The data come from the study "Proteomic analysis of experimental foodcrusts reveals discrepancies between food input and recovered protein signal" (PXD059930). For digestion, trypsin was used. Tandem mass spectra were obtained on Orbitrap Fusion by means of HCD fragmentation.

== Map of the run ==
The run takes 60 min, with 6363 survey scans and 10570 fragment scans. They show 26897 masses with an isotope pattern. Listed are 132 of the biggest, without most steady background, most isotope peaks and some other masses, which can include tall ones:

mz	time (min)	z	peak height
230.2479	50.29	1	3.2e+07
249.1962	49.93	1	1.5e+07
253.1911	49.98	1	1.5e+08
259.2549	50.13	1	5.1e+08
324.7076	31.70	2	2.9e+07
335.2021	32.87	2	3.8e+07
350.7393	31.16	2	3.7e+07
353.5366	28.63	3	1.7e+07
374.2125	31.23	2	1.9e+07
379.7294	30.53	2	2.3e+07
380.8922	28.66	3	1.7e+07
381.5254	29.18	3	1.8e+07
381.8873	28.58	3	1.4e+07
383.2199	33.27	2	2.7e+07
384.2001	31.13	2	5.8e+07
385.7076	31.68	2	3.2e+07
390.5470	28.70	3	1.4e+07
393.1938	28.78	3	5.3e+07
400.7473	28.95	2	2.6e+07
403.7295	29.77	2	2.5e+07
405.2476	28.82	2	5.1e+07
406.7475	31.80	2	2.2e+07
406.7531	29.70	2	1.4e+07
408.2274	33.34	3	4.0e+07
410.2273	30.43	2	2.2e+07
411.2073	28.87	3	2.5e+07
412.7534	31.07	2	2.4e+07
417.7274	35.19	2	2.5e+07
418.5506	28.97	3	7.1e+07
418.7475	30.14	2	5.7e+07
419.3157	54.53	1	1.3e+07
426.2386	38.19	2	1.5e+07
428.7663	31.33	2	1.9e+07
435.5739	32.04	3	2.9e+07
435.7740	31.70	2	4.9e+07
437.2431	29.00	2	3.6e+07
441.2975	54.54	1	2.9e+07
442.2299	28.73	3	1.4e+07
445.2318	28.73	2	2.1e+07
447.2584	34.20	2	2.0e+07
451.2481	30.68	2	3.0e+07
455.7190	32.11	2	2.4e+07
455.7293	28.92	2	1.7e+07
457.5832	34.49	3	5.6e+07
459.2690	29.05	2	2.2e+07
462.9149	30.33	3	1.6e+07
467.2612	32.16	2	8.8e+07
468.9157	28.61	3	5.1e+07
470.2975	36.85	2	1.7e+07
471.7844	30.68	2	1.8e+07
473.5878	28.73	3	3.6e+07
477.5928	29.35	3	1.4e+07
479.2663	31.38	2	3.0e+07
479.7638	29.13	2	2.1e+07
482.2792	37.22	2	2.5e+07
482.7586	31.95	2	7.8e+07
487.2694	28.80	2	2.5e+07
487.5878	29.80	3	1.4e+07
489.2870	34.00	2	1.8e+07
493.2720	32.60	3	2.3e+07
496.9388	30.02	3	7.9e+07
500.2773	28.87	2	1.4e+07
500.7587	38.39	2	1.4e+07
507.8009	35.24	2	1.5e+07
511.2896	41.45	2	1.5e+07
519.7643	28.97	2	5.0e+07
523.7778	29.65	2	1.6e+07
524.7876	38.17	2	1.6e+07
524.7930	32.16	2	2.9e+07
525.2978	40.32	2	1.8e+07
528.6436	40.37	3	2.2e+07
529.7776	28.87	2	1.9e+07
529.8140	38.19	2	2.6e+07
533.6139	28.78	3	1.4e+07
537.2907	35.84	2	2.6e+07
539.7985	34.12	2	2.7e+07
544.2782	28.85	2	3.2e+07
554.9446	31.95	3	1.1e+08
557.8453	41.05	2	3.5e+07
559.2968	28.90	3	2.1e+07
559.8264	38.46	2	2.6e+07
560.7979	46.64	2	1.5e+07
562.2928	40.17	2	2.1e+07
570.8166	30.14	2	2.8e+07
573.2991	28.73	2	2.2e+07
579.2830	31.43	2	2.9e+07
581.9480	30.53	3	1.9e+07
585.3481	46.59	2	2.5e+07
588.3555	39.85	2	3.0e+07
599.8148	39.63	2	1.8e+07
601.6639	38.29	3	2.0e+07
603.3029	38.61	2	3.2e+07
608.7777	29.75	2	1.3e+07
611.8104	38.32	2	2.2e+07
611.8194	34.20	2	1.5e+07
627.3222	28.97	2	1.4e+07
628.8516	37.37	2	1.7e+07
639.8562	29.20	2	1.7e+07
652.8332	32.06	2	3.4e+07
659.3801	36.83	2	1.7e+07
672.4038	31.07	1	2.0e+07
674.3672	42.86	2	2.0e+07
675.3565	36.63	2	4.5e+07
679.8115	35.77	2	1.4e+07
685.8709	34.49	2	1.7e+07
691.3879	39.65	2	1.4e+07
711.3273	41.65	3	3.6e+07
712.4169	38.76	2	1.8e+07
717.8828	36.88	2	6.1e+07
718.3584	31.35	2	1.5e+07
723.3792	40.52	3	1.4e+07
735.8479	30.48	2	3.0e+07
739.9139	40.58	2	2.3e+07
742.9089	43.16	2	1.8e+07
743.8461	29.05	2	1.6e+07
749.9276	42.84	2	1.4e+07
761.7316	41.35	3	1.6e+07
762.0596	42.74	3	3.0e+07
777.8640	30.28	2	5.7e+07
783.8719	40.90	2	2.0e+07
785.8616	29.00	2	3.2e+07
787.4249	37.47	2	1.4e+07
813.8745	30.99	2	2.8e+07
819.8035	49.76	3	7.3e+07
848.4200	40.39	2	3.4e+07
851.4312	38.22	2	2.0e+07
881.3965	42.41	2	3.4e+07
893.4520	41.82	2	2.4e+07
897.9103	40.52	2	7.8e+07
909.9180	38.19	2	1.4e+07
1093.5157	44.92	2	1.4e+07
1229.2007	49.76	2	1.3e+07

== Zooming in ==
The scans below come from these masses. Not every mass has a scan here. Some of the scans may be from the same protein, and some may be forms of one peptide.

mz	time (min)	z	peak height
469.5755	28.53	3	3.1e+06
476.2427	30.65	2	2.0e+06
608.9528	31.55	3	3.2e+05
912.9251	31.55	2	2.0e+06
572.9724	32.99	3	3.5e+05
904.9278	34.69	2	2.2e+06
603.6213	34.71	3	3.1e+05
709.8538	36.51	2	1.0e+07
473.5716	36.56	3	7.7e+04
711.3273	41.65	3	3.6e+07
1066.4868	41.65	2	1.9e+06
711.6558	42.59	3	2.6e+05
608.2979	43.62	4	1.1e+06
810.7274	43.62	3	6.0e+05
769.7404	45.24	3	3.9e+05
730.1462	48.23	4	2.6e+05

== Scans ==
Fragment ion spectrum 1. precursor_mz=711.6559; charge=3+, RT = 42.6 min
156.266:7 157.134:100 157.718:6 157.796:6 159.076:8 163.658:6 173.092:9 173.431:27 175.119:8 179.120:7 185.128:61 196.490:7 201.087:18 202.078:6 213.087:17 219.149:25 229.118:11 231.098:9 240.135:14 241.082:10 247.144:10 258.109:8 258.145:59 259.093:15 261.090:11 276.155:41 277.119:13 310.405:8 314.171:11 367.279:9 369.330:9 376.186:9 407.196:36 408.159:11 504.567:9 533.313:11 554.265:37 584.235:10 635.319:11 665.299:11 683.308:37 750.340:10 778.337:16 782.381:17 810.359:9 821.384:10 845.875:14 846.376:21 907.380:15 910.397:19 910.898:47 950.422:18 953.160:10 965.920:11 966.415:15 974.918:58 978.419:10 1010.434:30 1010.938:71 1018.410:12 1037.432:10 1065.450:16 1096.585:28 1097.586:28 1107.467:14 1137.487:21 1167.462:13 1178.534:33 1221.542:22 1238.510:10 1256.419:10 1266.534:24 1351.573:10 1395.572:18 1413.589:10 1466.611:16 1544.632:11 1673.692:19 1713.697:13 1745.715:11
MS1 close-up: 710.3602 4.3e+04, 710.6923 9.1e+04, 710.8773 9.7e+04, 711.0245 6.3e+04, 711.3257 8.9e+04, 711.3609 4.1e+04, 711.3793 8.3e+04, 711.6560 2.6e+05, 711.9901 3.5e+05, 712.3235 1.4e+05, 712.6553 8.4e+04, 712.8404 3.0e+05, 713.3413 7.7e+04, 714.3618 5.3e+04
Fragment ions:
276.155,y2
407.196,y3
554.265,y4
683.308,y5
782.381,y6
810.359,y12^2
845.875,y13^2
910.397,y14^2
974.918,y15^2
1010.434,y16^2
185.128,b2
314.171,b3
1351.573,b11
258.145,y2-H2O
665.299,y5-H2O
965.920,y15-H2O^2
157.134,a2
376.186,int(VEF)
408.159,int(EFM)
846.376,y13^2 13C
966.415,y15-H2O^2 13C
1010.938,y16^2 13C
Best hit: LAEQ(+0.98)AERYEEMVEFMEK
Assignment confidence: 98%

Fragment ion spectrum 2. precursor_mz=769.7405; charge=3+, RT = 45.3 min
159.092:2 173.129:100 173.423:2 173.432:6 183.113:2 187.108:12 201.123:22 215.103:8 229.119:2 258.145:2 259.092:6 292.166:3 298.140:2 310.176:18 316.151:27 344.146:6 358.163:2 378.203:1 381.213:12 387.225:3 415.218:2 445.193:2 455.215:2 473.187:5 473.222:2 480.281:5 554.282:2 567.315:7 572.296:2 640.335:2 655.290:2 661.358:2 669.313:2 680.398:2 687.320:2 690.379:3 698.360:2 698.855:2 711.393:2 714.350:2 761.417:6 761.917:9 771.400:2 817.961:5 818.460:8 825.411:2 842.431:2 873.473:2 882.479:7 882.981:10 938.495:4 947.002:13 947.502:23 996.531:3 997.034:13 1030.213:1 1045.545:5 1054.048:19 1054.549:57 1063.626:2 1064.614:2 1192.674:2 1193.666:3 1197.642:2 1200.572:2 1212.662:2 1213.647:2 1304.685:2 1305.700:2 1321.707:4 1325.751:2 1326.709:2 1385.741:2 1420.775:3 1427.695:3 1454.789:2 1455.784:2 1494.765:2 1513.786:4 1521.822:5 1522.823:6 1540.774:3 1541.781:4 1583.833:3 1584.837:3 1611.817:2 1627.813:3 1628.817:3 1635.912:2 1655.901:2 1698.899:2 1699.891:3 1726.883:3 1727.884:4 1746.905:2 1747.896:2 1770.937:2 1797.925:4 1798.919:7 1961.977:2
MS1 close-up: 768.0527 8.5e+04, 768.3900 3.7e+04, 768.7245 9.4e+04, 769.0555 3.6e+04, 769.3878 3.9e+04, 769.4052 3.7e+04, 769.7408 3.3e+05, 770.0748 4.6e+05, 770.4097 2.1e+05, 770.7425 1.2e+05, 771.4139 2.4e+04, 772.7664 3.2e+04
Fragment ions:
310.176,y2
381.213,y3
480.281,y4
567.315,y5
680.398,y6
1063.626,y9
1192.674,y10
1321.707,y11
661.358,y11^2
1420.775,y12
1521.822,y13
761.417,y13^2
817.961,y14^2
882.479,y15^2
947.002,y16^2
996.531,y17^2
1054.048,y18^2
201.123,b2
316.151,b3
415.218,b4
1627.813,b14
292.166,y2-H2O
1304.685,y11-NH3
873.473,y15-H2O^2
938.495,y16-NH3^2
1045.545,y18-NH3^2
183.113,b2-H2O
298.140,b3-H2O
655.290,b6-H2O
173.129,a2
387.225,a4
187.108,int(SV)
215.103,int(VD)
229.119,int(VE)
258.145,int(SVA)
259.092,int(EE)
344.146,int(DVE)
358.163,int(VEE)
473.187,int(DVEE)
473.222,int(EELT)
761.917,y13^2 13C
818.460,y14^2 13C
882.981,y15^2 13C
947.502,y16^2 13C
1522.823,y13 13C
1628.817,b14 13C
Best hit: TVDVEELTVEERNLLSVAYK
Assignment confidence: 99%

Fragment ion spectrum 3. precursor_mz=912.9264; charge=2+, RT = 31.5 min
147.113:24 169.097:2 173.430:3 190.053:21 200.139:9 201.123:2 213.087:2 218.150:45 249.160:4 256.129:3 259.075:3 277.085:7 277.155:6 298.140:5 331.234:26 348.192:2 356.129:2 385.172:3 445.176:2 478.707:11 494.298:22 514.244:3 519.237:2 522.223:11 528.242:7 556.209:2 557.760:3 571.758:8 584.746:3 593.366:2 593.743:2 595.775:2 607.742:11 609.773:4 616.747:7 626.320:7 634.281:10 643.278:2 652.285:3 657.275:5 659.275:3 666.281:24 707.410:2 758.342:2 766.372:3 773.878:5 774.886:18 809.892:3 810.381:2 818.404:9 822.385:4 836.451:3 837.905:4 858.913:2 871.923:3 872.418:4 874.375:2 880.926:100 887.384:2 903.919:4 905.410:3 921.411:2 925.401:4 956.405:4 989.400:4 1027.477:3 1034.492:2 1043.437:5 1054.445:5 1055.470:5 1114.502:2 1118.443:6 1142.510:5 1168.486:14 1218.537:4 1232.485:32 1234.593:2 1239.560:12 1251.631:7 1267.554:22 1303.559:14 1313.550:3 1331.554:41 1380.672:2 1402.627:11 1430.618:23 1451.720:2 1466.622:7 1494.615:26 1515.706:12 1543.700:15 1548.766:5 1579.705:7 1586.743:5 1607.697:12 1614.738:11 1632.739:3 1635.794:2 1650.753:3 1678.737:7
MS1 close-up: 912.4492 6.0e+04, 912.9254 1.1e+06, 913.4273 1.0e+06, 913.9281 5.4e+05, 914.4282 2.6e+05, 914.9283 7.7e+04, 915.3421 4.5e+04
Fragment ions:
147.113,y1
218.150,y2
331.234,y3
494.298,y4
593.366,y5
707.410,y6
836.451,y7
1251.631,y11
626.320,y11^2
1380.672,y12
1451.720,y13
1548.766,y14
774.886,y14^2
1635.794,y15
818.404,y15^2
190.053,b1
277.085,b2
445.176,b4
874.375,b8
989.400,b9
1118.443,b10
1232.485,b11
616.747,b11^2
1331.554,b12
666.281,b12^2
1494.615,b13
1607.697,b14
1678.737,b15
200.139,y2-H2O
201.123,y2-NH3
766.372,y14-NH3^2
809.892,y15-NH3^2
213.087,b2-CH4SO
259.075,b2-H2O
356.129,b3-H2O
556.209,b5-H2O
925.401,b9-CH4SO
1054.445,b10-CH4SO
1168.486,b11-CH4SO
607.742,b11-H2O^2
1267.554,b12-CH4SO
1313.550,b12-H2O
657.275,b12-H2O^2
1430.618,b13-CH4SO
1543.700,b14-CH4SO
1614.738,b15-CH4SO
1303.559,a12
1466.622,a13
1579.705,a14
1650.753,a15
880.926,precursor-CH4SO^2
903.919,precursor-H2O^2
169.097,int(PA)
249.160,int(YL-CO)
256.129,int(SPA)
277.155,int(YL)
298.140,int(PAE)
348.192,int(YLA)
385.172,int(SPAE)
Best hit: (+42.01)-M(+15.99)SPAEGSRDENVYLAK
Assignment confidence: 99%

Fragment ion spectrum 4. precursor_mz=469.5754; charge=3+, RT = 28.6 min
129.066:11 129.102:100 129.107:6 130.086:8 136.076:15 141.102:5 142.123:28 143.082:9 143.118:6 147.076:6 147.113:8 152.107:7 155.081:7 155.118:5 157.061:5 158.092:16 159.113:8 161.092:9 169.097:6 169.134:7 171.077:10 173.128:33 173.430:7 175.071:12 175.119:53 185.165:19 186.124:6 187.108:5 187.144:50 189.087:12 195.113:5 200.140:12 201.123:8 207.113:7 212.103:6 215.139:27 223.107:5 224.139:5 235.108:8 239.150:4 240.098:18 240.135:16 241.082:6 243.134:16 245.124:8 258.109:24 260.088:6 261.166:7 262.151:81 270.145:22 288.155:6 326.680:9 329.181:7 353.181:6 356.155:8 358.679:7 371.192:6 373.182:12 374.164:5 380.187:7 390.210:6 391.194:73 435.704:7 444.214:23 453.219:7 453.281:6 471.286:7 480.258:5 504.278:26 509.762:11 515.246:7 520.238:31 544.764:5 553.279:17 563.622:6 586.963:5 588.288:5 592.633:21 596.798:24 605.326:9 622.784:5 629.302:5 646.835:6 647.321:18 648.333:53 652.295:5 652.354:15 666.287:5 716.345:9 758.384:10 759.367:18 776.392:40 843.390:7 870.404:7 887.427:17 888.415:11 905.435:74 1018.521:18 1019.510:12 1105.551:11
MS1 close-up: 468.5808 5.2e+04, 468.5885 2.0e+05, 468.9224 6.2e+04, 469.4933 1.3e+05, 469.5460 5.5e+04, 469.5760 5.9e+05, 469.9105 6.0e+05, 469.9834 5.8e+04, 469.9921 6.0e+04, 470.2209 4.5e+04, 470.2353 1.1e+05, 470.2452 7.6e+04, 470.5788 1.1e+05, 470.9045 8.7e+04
Fragment ions:
175.119,y1
262.151,y2
391.194,y3
520.238,y4
648.333,y5
776.392,y6
905.435,y7
453.219,y7^2
1018.521,y8
509.762,y8^2
1105.551,y9
553.279,y9^2
596.798,y10^2
647.321,y11^2
215.139,b2
158.092,y1-NH3
245.124,y2-NH3
373.182,y3-H2O
374.164,y3-NH3
758.384,y6-H2O
759.367,y6-NH3
380.187,y6-NH3^2
887.427,y7-H2O
888.415,y7-NH3
444.214,y7-H2O^2
544.764,y9-NH3^2
588.288,y10-NH3^2
371.192,b4-H2O
187.144,a2
147.076,int(SS-CO)
157.061,int(SS-H2O)
161.092,int(TS-CO)
171.077,int(TS-H2O)
173.128,int(SI-CO)
175.071,int(SS)
189.087,int(TS)
201.123,int(SI)
240.098,int(EQ-H2O)
243.134,int(IE)
258.109,int(EQ)
270.145,int(SSI-H2O)
288.155,int(SSI)
515.246,int(EQKE)
Best hit: ITSSIEQKEESR
Assignment confidence: 99%

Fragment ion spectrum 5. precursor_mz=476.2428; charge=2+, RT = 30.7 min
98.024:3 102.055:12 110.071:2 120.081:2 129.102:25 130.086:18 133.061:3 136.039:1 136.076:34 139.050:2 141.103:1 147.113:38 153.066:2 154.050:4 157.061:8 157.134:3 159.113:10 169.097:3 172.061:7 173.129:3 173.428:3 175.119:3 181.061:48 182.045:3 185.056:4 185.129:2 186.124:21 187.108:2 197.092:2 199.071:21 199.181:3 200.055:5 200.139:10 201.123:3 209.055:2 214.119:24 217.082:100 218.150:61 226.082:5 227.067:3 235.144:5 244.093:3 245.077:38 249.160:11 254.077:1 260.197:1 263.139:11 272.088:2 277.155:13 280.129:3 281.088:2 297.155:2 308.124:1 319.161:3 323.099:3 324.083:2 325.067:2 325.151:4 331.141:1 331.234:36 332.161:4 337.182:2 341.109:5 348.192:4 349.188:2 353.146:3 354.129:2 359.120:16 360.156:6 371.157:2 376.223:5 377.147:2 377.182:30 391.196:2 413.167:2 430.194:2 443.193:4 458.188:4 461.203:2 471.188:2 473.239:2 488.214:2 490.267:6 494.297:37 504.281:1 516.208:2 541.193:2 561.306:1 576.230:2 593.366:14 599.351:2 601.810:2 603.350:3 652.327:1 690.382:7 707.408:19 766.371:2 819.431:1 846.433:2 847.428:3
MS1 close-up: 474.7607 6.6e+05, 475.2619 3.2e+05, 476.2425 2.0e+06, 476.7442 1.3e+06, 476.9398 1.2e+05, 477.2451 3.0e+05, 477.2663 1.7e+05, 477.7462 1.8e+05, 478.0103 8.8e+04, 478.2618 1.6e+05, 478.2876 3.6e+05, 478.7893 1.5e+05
Compared with scan 3, this peptide measures about 873.37 Da lighter. Shared peaks include that scan's y1, y2, y3, y4, y5 and y6. Moved by the same mass: that scan's b10 to 245.077 (b2 here), b11 to 359.120 (b3 here), b12 to 458.188 (b4 here).
Fragment ions:
147.113,y1
218.150,y2
331.234,y3
494.297,y4
593.366,y5
707.408,y6
245.077,b2
359.120,b3
458.188,b4
129.102,y1-H2O
130.086,y1-NH3
200.139,y2-H2O
201.123,y2-NH3
690.382,y6-NH3
819.431,y7-NH3
227.067,b2-H2O
341.109,b3-H2O
217.082,a2
430.194,a4
157.134,int(LA-CO)
185.129,int(LA)
186.124,int(NV-CO)
214.119,int(NV)
226.082,int(EN-H2O)
235.144,int(VY-CO)
244.093,int(EN)
249.160,int(YL-CO)
263.139,int(VY)
277.155,int(YL)
348.192,int(YLA)
376.223,int(VYL)
377.182,int(NVY)
490.267,int(NVYL)
102.055,immonium E
136.076,immonium Y
Best hit: DENVYLAK
Assignment confidence: 99%

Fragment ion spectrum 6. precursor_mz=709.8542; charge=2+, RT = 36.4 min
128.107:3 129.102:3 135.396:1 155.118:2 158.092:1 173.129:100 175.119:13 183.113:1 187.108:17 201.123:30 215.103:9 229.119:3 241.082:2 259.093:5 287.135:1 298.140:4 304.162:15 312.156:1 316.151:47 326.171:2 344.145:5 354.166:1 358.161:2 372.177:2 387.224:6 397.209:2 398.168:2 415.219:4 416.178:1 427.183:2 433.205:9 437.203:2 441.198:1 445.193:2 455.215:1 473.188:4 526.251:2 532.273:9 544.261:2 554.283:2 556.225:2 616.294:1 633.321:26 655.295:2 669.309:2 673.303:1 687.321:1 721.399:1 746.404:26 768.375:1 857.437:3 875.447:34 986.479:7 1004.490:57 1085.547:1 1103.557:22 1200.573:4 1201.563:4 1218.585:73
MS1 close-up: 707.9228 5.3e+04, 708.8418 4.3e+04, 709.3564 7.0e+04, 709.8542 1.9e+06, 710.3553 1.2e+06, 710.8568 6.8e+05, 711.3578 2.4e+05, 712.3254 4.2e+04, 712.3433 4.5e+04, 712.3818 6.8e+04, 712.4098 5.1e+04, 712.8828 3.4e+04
Against scan 2, the neutral mass is about 888.51 Da lighter. Recurring here: that scan's b2, b3 and b4. Moved by the same mass: that scan's y9 to 175.119 (y1 here), y10 to 304.162 (y2 here), y11 to 433.205 (y3 here), y12 to 532.273 (y4 here), y13 to 633.321 (y5 here).
Fragment ions:
175.119,y1
304.162,y2
433.205,y3
532.273,y4
633.321,y5
746.404,y6
875.447,y7
1004.490,y8
1103.557,y9
1218.585,y10
201.123,b2
316.151,b3
415.219,b4
544.261,b5
673.303,b6
158.092,y1-NH3
287.135,y2-NH3
416.178,y3-NH3
616.294,y5-NH3
857.437,y7-H2O
986.479,y8-H2O
1085.547,y9-H2O
1200.573,y10-H2O
1201.563,y10-NH3
183.113,b2-H2O
298.140,b3-H2O
397.209,b4-H2O
526.251,b5-H2O
655.295,b6-H2O
768.375,b7-H2O
173.129,a2
387.224,a4
187.108,int(VD-CO)
215.103,int(VD)
229.119,int(VE)
241.082,int(EE-H2O)
259.093,int(EE)
344.145,int(DVE)
354.166,int(EEL-H2O)
358.161,int(VEE)
372.177,int(EEL)
473.188,int(DVEE)
Best hit: TVDVEELTVEER
Assignment confidence: 99%

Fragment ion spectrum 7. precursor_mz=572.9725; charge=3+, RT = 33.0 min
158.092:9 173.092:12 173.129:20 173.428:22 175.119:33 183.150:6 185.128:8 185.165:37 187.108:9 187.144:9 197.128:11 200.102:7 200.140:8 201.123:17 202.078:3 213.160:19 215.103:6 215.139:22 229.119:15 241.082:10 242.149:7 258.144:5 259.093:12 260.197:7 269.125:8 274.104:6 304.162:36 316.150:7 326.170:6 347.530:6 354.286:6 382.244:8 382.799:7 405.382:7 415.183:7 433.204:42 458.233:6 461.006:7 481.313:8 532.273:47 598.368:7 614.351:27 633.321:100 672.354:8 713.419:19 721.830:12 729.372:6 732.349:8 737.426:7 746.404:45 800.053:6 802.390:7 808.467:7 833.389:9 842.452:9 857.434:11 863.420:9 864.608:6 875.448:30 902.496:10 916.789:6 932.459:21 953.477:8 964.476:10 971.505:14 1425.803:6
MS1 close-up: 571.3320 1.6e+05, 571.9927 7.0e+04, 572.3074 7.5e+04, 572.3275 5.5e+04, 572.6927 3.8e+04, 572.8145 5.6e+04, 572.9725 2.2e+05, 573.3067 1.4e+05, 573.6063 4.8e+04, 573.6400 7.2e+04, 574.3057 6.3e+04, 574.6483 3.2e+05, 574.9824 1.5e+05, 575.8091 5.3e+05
Compared with scan 6, this peptide measures about 298.20 Da heavier. Shared peaks include that scan's y1, y2, y3, y4, y5, y6 and y7. Moved by the same mass: that scan's b3 to 614.351 (b6 here), b4 to 713.419 (b7 here), b6 to 971.505 (b9 here).
Fragment ions:
175.119,y1
304.162,y2
433.204,y3
532.273,y4
633.321,y5
746.404,y6
875.448,y7
614.351,b6
713.419,b7
971.505,b9
158.092,y1-NH3
729.372,y6-NH3
857.434,y7-H2O
382.244,b4-H2O
481.313,b5-H2O
173.129,int(TV-CO)
187.108,int(VD-CO)
187.144,int(LT-CO)
197.128,int(LT-H2O)
200.140,int(AK)
201.123,int(TV)
215.103,int(VD)
215.139,int(LT)
229.119,int(VE)
241.082,int(EE-H2O)
259.093,int(EE)
316.150,int(TVD)
Best hit: VAKTVDVEELTVEER
Assignment confidence: 99%

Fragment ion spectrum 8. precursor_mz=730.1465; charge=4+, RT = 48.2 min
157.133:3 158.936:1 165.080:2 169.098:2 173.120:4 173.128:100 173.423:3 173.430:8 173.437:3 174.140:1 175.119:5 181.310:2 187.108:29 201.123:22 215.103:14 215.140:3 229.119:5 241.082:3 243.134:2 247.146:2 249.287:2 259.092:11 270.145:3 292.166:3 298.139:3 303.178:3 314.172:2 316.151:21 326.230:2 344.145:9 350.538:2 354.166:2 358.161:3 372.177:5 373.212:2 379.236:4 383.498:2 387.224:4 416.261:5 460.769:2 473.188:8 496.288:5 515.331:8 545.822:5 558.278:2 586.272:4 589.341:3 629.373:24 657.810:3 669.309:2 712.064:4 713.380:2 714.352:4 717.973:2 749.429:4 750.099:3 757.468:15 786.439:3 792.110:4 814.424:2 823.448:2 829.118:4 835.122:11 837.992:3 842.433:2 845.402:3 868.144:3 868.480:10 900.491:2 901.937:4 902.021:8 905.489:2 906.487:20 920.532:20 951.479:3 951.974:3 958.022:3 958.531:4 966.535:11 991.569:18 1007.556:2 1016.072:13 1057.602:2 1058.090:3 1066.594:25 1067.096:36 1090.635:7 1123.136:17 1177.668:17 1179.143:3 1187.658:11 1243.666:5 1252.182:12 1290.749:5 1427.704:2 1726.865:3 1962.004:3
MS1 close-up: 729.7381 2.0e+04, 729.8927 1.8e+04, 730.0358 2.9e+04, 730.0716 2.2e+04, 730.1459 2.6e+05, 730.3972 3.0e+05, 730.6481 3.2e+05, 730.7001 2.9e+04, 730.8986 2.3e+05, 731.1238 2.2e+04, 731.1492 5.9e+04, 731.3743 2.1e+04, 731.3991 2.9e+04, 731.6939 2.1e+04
Compared with scan 2, this peptide measures about 610.36 Da heavier. Shared peaks include scan 2's b2 and b3. Shifted by that mass: scan 2's y2 to 920.532 (y8 here), y3 to 991.569 (y9 here), y4 to 1090.635 (y10 here), y5 to 1177.668 (y11 here), y6 to 1290.749 (y12 here).
Fragment ions:
175.119,y1
303.178,y3
416.261,y4
515.331,y5
629.373,y6
757.468,y7
379.236,y7^2
920.532,y8
460.769,y8^2
991.569,y9
496.288,y9^2
1090.635,y10
545.822,y10^2
1177.668,y11
589.341,y11^2
1290.749,y12
902.021,y16^2
966.535,y17^2
1016.072,y18^2
1066.594,y19^2
1123.136,y20^2
1187.658,y21^2
792.110,y21^3
1252.182,y22^2
835.122,y22^3
868.144,y23^3
906.487,y24^3
201.123,b2
316.151,b3
958.022,y17-NH3^2
1007.556,y18-NH3^2
1058.090,y19-NH3^2
1179.143,y21-NH3^2
1243.666,y22-NH3^2
298.139,b3-H2O
173.128,a2
169.098,int(SV-H2O)
187.108,int(SV)
215.103,int(VD)
215.140,int(LT)
229.119,int(VE)
241.082,int(EE-H2O)
243.134,int(EL)
259.092,int(EE)
292.166,int(YK)
314.172,int(VDV)
344.145,int(DVE)
354.166,int(EEL-H2O)
358.161,int(VEE)
372.177,int(EEL)
473.188,int(DVEE)
958.531,y17-NH3^2 13C
1067.096,y19^2 13C
Best hit: TVDVEELTVEERNLLSVAYKNVIGAR
Assignment confidence: 99%

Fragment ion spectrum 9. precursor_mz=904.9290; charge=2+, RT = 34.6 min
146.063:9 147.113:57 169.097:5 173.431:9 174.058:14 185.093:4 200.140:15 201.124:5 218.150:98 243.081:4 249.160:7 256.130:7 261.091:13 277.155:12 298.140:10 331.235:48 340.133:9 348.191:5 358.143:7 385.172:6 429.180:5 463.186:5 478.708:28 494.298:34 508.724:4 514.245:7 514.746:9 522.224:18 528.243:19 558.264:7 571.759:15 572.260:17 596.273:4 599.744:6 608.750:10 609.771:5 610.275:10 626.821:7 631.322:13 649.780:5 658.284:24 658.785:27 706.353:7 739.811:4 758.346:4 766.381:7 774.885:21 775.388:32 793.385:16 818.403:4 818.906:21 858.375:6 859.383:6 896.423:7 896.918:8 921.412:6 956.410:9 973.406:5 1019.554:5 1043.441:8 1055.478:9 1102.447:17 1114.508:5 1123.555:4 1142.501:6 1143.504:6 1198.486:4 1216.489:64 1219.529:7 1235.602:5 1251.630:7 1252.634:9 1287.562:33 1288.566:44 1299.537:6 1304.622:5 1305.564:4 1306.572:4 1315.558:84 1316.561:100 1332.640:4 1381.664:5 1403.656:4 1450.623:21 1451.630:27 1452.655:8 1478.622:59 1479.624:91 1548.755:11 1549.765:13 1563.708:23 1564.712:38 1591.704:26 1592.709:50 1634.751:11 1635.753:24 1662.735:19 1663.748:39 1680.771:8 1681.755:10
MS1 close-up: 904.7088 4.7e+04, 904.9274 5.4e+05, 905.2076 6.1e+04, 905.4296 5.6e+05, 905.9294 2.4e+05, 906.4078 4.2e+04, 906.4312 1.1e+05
Relative to scan 3, this peptide measures about 15.99 Da lighter. Recurring here: that scan's y1, y2, y3, y4, y11, y14, y14^2 and y15^2. Moved by the same mass: that scan's b1 to 174.058, b2 to 261.091, b4 to 429.180, b8 to 858.375, b9 to 973.406.
Fragment ions:
147.113,y1
218.150,y2
331.235,y3
494.298,y4
1251.630,y11
1548.755,y14
774.885,y14^2
818.403,y15^2
174.058,b1
261.091,b2
358.143,b3
429.180,b4
858.375,b8
973.406,b9
1102.447,b10
1216.489,b11
608.750,b11^2
1315.558,b12
658.284,b12^2
1478.622,b13
739.811,b13^2
1591.704,b14
1662.735,b15
200.140,y2-H2O
201.124,y2-NH3
243.081,b2-H2O
340.133,b3-H2O
1198.486,b11-H2O
599.744,b11-H2O^2
146.063,a1
1287.562,a12
1450.623,a13
1563.708,a14
1634.751,a15
896.423,precursor-NH3^2
169.097,int(PA)
185.093,int(SP)
249.160,int(YL-CO)
256.130,int(SPA)
277.155,int(YL)
298.140,int(PAE)
348.191,int(YLA)
385.172,int(SPAE)
658.785,b12^2 13C
775.388,y14^2 13C
859.383,b8 13C
896.918,precursor-NH3^2 13C
1252.634,y11 13C
1288.566,a12 13C
1316.561,b12 13C
1451.630,a13 13C
1479.624,b13 13C
1549.765,y14 13C
1564.712,a14 13C
1592.709,b14 13C
Best hit: (+42.01)-MSPAEGSRDENVYLAK
Assignment confidence: 99%

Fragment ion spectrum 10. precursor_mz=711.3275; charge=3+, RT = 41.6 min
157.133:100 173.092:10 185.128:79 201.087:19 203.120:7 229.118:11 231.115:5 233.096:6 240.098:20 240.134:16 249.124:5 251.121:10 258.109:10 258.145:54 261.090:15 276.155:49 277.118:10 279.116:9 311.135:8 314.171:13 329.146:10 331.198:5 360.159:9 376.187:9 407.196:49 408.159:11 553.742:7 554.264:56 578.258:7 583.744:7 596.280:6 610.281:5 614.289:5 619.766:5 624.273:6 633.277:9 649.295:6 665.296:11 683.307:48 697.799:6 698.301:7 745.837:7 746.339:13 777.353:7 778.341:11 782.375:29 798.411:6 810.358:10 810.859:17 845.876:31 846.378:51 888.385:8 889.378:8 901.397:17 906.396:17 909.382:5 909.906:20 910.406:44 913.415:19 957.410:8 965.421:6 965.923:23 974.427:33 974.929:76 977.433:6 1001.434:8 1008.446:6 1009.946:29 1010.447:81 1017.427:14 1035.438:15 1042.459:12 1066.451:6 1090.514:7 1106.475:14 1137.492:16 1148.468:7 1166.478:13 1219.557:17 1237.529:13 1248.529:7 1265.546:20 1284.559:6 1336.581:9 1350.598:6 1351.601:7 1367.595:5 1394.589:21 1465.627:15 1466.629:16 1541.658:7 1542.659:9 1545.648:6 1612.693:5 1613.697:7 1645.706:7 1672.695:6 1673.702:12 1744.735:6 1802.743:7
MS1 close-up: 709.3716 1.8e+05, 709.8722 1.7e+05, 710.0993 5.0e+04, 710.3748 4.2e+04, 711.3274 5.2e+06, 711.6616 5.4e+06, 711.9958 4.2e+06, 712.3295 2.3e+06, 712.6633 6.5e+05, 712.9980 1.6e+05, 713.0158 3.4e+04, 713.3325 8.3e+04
Compared with scan 1, this peptide measures about 0.99 Da lighter. Recurring here: that scan's b3, y2, y3, y4, y5, y6, y12^2 and y13^2. Shifted by that mass, divided by the ion's charge: scan 1's b11 to 1350.598, y14^2 to 909.906, y15^2 to 974.427, y16^2 to 1009.946.
Fragment ions:
276.155,y2
407.196,y3
554.264,y4
683.307,y5
782.375,y6
913.415,y7
1042.459,y8
745.837,y11^2
810.358,y12^2
845.876,y13^2
909.906,y14^2
974.427,y15^2
1009.946,y16^2
185.128,b2
314.171,b3
798.411,b7
1090.514,b9
1219.557,b10
610.281,b10^2
1350.598,b11
258.145,y2-H2O
665.296,y5-H2O
901.397,y14-NH3^2
965.421,y15-H2O^2
965.923,y15-NH3^2
1001.434,y16-NH3^2
157.133,a2
173.092,int(AE-CO)
201.087,int(AE)
203.120,int(MV-CO)
229.118,int(VE)
231.115,int(MV)
233.096,int(EM-CO)
240.098,int(EQ-H2O)
249.124,int(EF-CO)
251.121,int(FM-CO)
258.109,int(EQ)
261.090,int(EM)
277.118,int(EF)
279.116,int(FM)
311.135,int(AEQ-H2O)
329.146,int(AEQ)
360.159,int(EMV)
376.187,int(VEF)
408.159,int(EFM)
578.258,int(ERYE)
810.859,y12^2 13C
846.378,y13^2 13C
974.929,y15^2 13C
1351.601,b11 13C
Best hit: LAEQAERYEEMVEFMEK
Assignment confidence: 99%

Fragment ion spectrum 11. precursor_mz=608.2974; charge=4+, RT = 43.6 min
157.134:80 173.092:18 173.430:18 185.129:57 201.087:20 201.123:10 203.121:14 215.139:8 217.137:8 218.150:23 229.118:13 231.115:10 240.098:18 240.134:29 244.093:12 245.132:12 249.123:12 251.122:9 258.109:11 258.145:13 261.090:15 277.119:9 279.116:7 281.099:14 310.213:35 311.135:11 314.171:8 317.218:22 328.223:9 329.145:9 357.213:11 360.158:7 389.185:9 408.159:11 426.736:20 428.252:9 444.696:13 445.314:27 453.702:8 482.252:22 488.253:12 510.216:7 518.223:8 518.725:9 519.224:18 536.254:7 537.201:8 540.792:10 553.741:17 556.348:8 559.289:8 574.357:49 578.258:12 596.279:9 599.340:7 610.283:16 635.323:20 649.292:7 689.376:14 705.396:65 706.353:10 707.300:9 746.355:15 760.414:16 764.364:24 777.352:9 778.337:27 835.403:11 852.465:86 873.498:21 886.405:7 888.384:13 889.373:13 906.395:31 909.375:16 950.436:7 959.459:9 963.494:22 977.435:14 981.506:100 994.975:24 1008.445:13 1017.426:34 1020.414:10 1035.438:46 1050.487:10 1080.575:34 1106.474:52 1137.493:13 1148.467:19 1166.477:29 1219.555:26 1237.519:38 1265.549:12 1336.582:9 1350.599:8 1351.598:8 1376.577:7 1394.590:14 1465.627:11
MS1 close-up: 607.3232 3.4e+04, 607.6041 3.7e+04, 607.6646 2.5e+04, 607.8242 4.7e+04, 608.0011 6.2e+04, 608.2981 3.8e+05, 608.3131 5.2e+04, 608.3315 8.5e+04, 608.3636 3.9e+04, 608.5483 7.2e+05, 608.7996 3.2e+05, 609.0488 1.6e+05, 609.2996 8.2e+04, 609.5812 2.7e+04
Against scan 10, the neutral mass is about 298.20 Da heavier. Recurring here: that scan's b2, b3, b10, b10^2 and b11. Moved by the same mass: scan 10's y2 to 574.357 (y5 here), y3 to 705.396 (y6 here), y4 to 852.465 (y7 here), y5 to 981.506 (y8 here), y6 to 1080.575 (y9 here).
Fragment ions:
218.150,y2
317.218,y3
445.314,y4
574.357,y5
705.396,y6
852.465,y7
426.736,y7^2
981.506,y8
1080.575,y9
540.792,y9^2
959.459,y15^2
994.975,y16^2
185.129,b2
314.171,b3
1219.555,b10
610.283,b10^2
1350.599,b11
201.123,y2-NH3
556.348,y5-H2O
963.494,y8-H2O
482.252,y8-H2O^2
1050.487,y17-NH3^2
157.134,a2
173.092,int(AE-CO)
201.087,int(AE)
203.121,int(MV-CO)
229.118,int(VE)
231.115,int(MV)
240.098,int(EQ-H2O)
240.134,int(EK-H2O)
249.123,int(EF-CO)
251.122,int(FM-CO)
258.109,int(EQ)
258.145,int(EK)
261.090,int(EM)
277.119,int(EF)
279.116,int(FM)
311.135,int(AEQ-H2O)
329.145,int(AEQ)
357.213,int(EKV)
360.158,int(EMV)
389.185,int(MEK)
408.159,int(EFM)
428.252,int(EKVA)
488.253,int(MEKV)
536.254,int(FMEK)
537.201,int(EFME)
578.258,int(ERYE)
1351.598,b11 13C
Best hit: LAEQAERYEEMVEFMEKVAK
Assignment confidence: 99%

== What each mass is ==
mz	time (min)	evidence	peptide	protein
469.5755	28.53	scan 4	ITSSIEQKEESR	14-3-3 domain-containing protein (A0A0J8BBQ5)
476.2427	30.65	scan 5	DENVYLAK	14-3-3 domain-containing protein (A0A0J8BBQ5)
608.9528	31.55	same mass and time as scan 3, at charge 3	(+42.01)-M(+15.99)SPAEGSRDENVYLAK	14-3-3 domain-containing protein (A0A0J8BBQ5)
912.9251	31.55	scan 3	(+42.01)-M(+15.99)SPAEGSRDENVYLAK	14-3-3 domain-containing protein (A0A0J8BBQ5)
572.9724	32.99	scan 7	VAKTVDVEELTVEER	14-3-3 domain-containing protein (A0A0J8BBQ5)
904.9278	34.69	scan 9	(+42.01)-MSPAEGSRDENVYLAK	14-3-3 domain-containing protein (A0A0J8BBQ5)
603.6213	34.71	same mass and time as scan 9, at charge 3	(+42.01)-MSPAEGSRDENVYLAK	14-3-3 domain-containing protein (A0A0J8BBQ5)
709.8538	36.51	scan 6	TVDVEELTVEER	14-3-3 domain-containing protein (A0A0J8BBQ5)
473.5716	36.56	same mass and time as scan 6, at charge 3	TVDVEELTVEER	14-3-3 domain-containing protein (A0A0J8BBQ5)
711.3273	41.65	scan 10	LAEQAERYEEMVEFMEK	14-3-3 domain-containing protein (A0A0J8BBQ5)
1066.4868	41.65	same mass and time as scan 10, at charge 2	LAEQAERYEEMVEFMEK	14-3-3 domain-containing protein (A0A0J8BBQ5)
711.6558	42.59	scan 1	LAEQ(+0.98)AERYEEMVEFMEK	14-3-3 domain-containing protein (A0A0J8BBQ5)
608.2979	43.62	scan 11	LAEQAERYEEMVEFMEKVAK	14-3-3 domain-containing protein (A0A0J8BBQ5)
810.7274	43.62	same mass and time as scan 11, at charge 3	LAEQAERYEEMVEFMEKVAK	14-3-3 domain-containing protein (A0A0J8BBQ5)
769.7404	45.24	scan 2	TVDVEELTVEERNLLSVAYK	14-3-3 domain-containing protein (A0A0J8BBQ5)
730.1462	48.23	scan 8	TVDVEELTVEERNLLSVAYKNVIGAR	14-3-3 domain-containing protein (A0A0J8BBQ5)

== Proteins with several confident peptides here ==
- Scans 1, 2, 3, 4, 5, 6, 7, 8, 9, 10 and 11: 9 peptides of 14-3-3 domain-containing protein (BVRB_6g155820, A0A0J8BBQ5). These scans cover residues 1-62 and 68-79 of its 262 residues.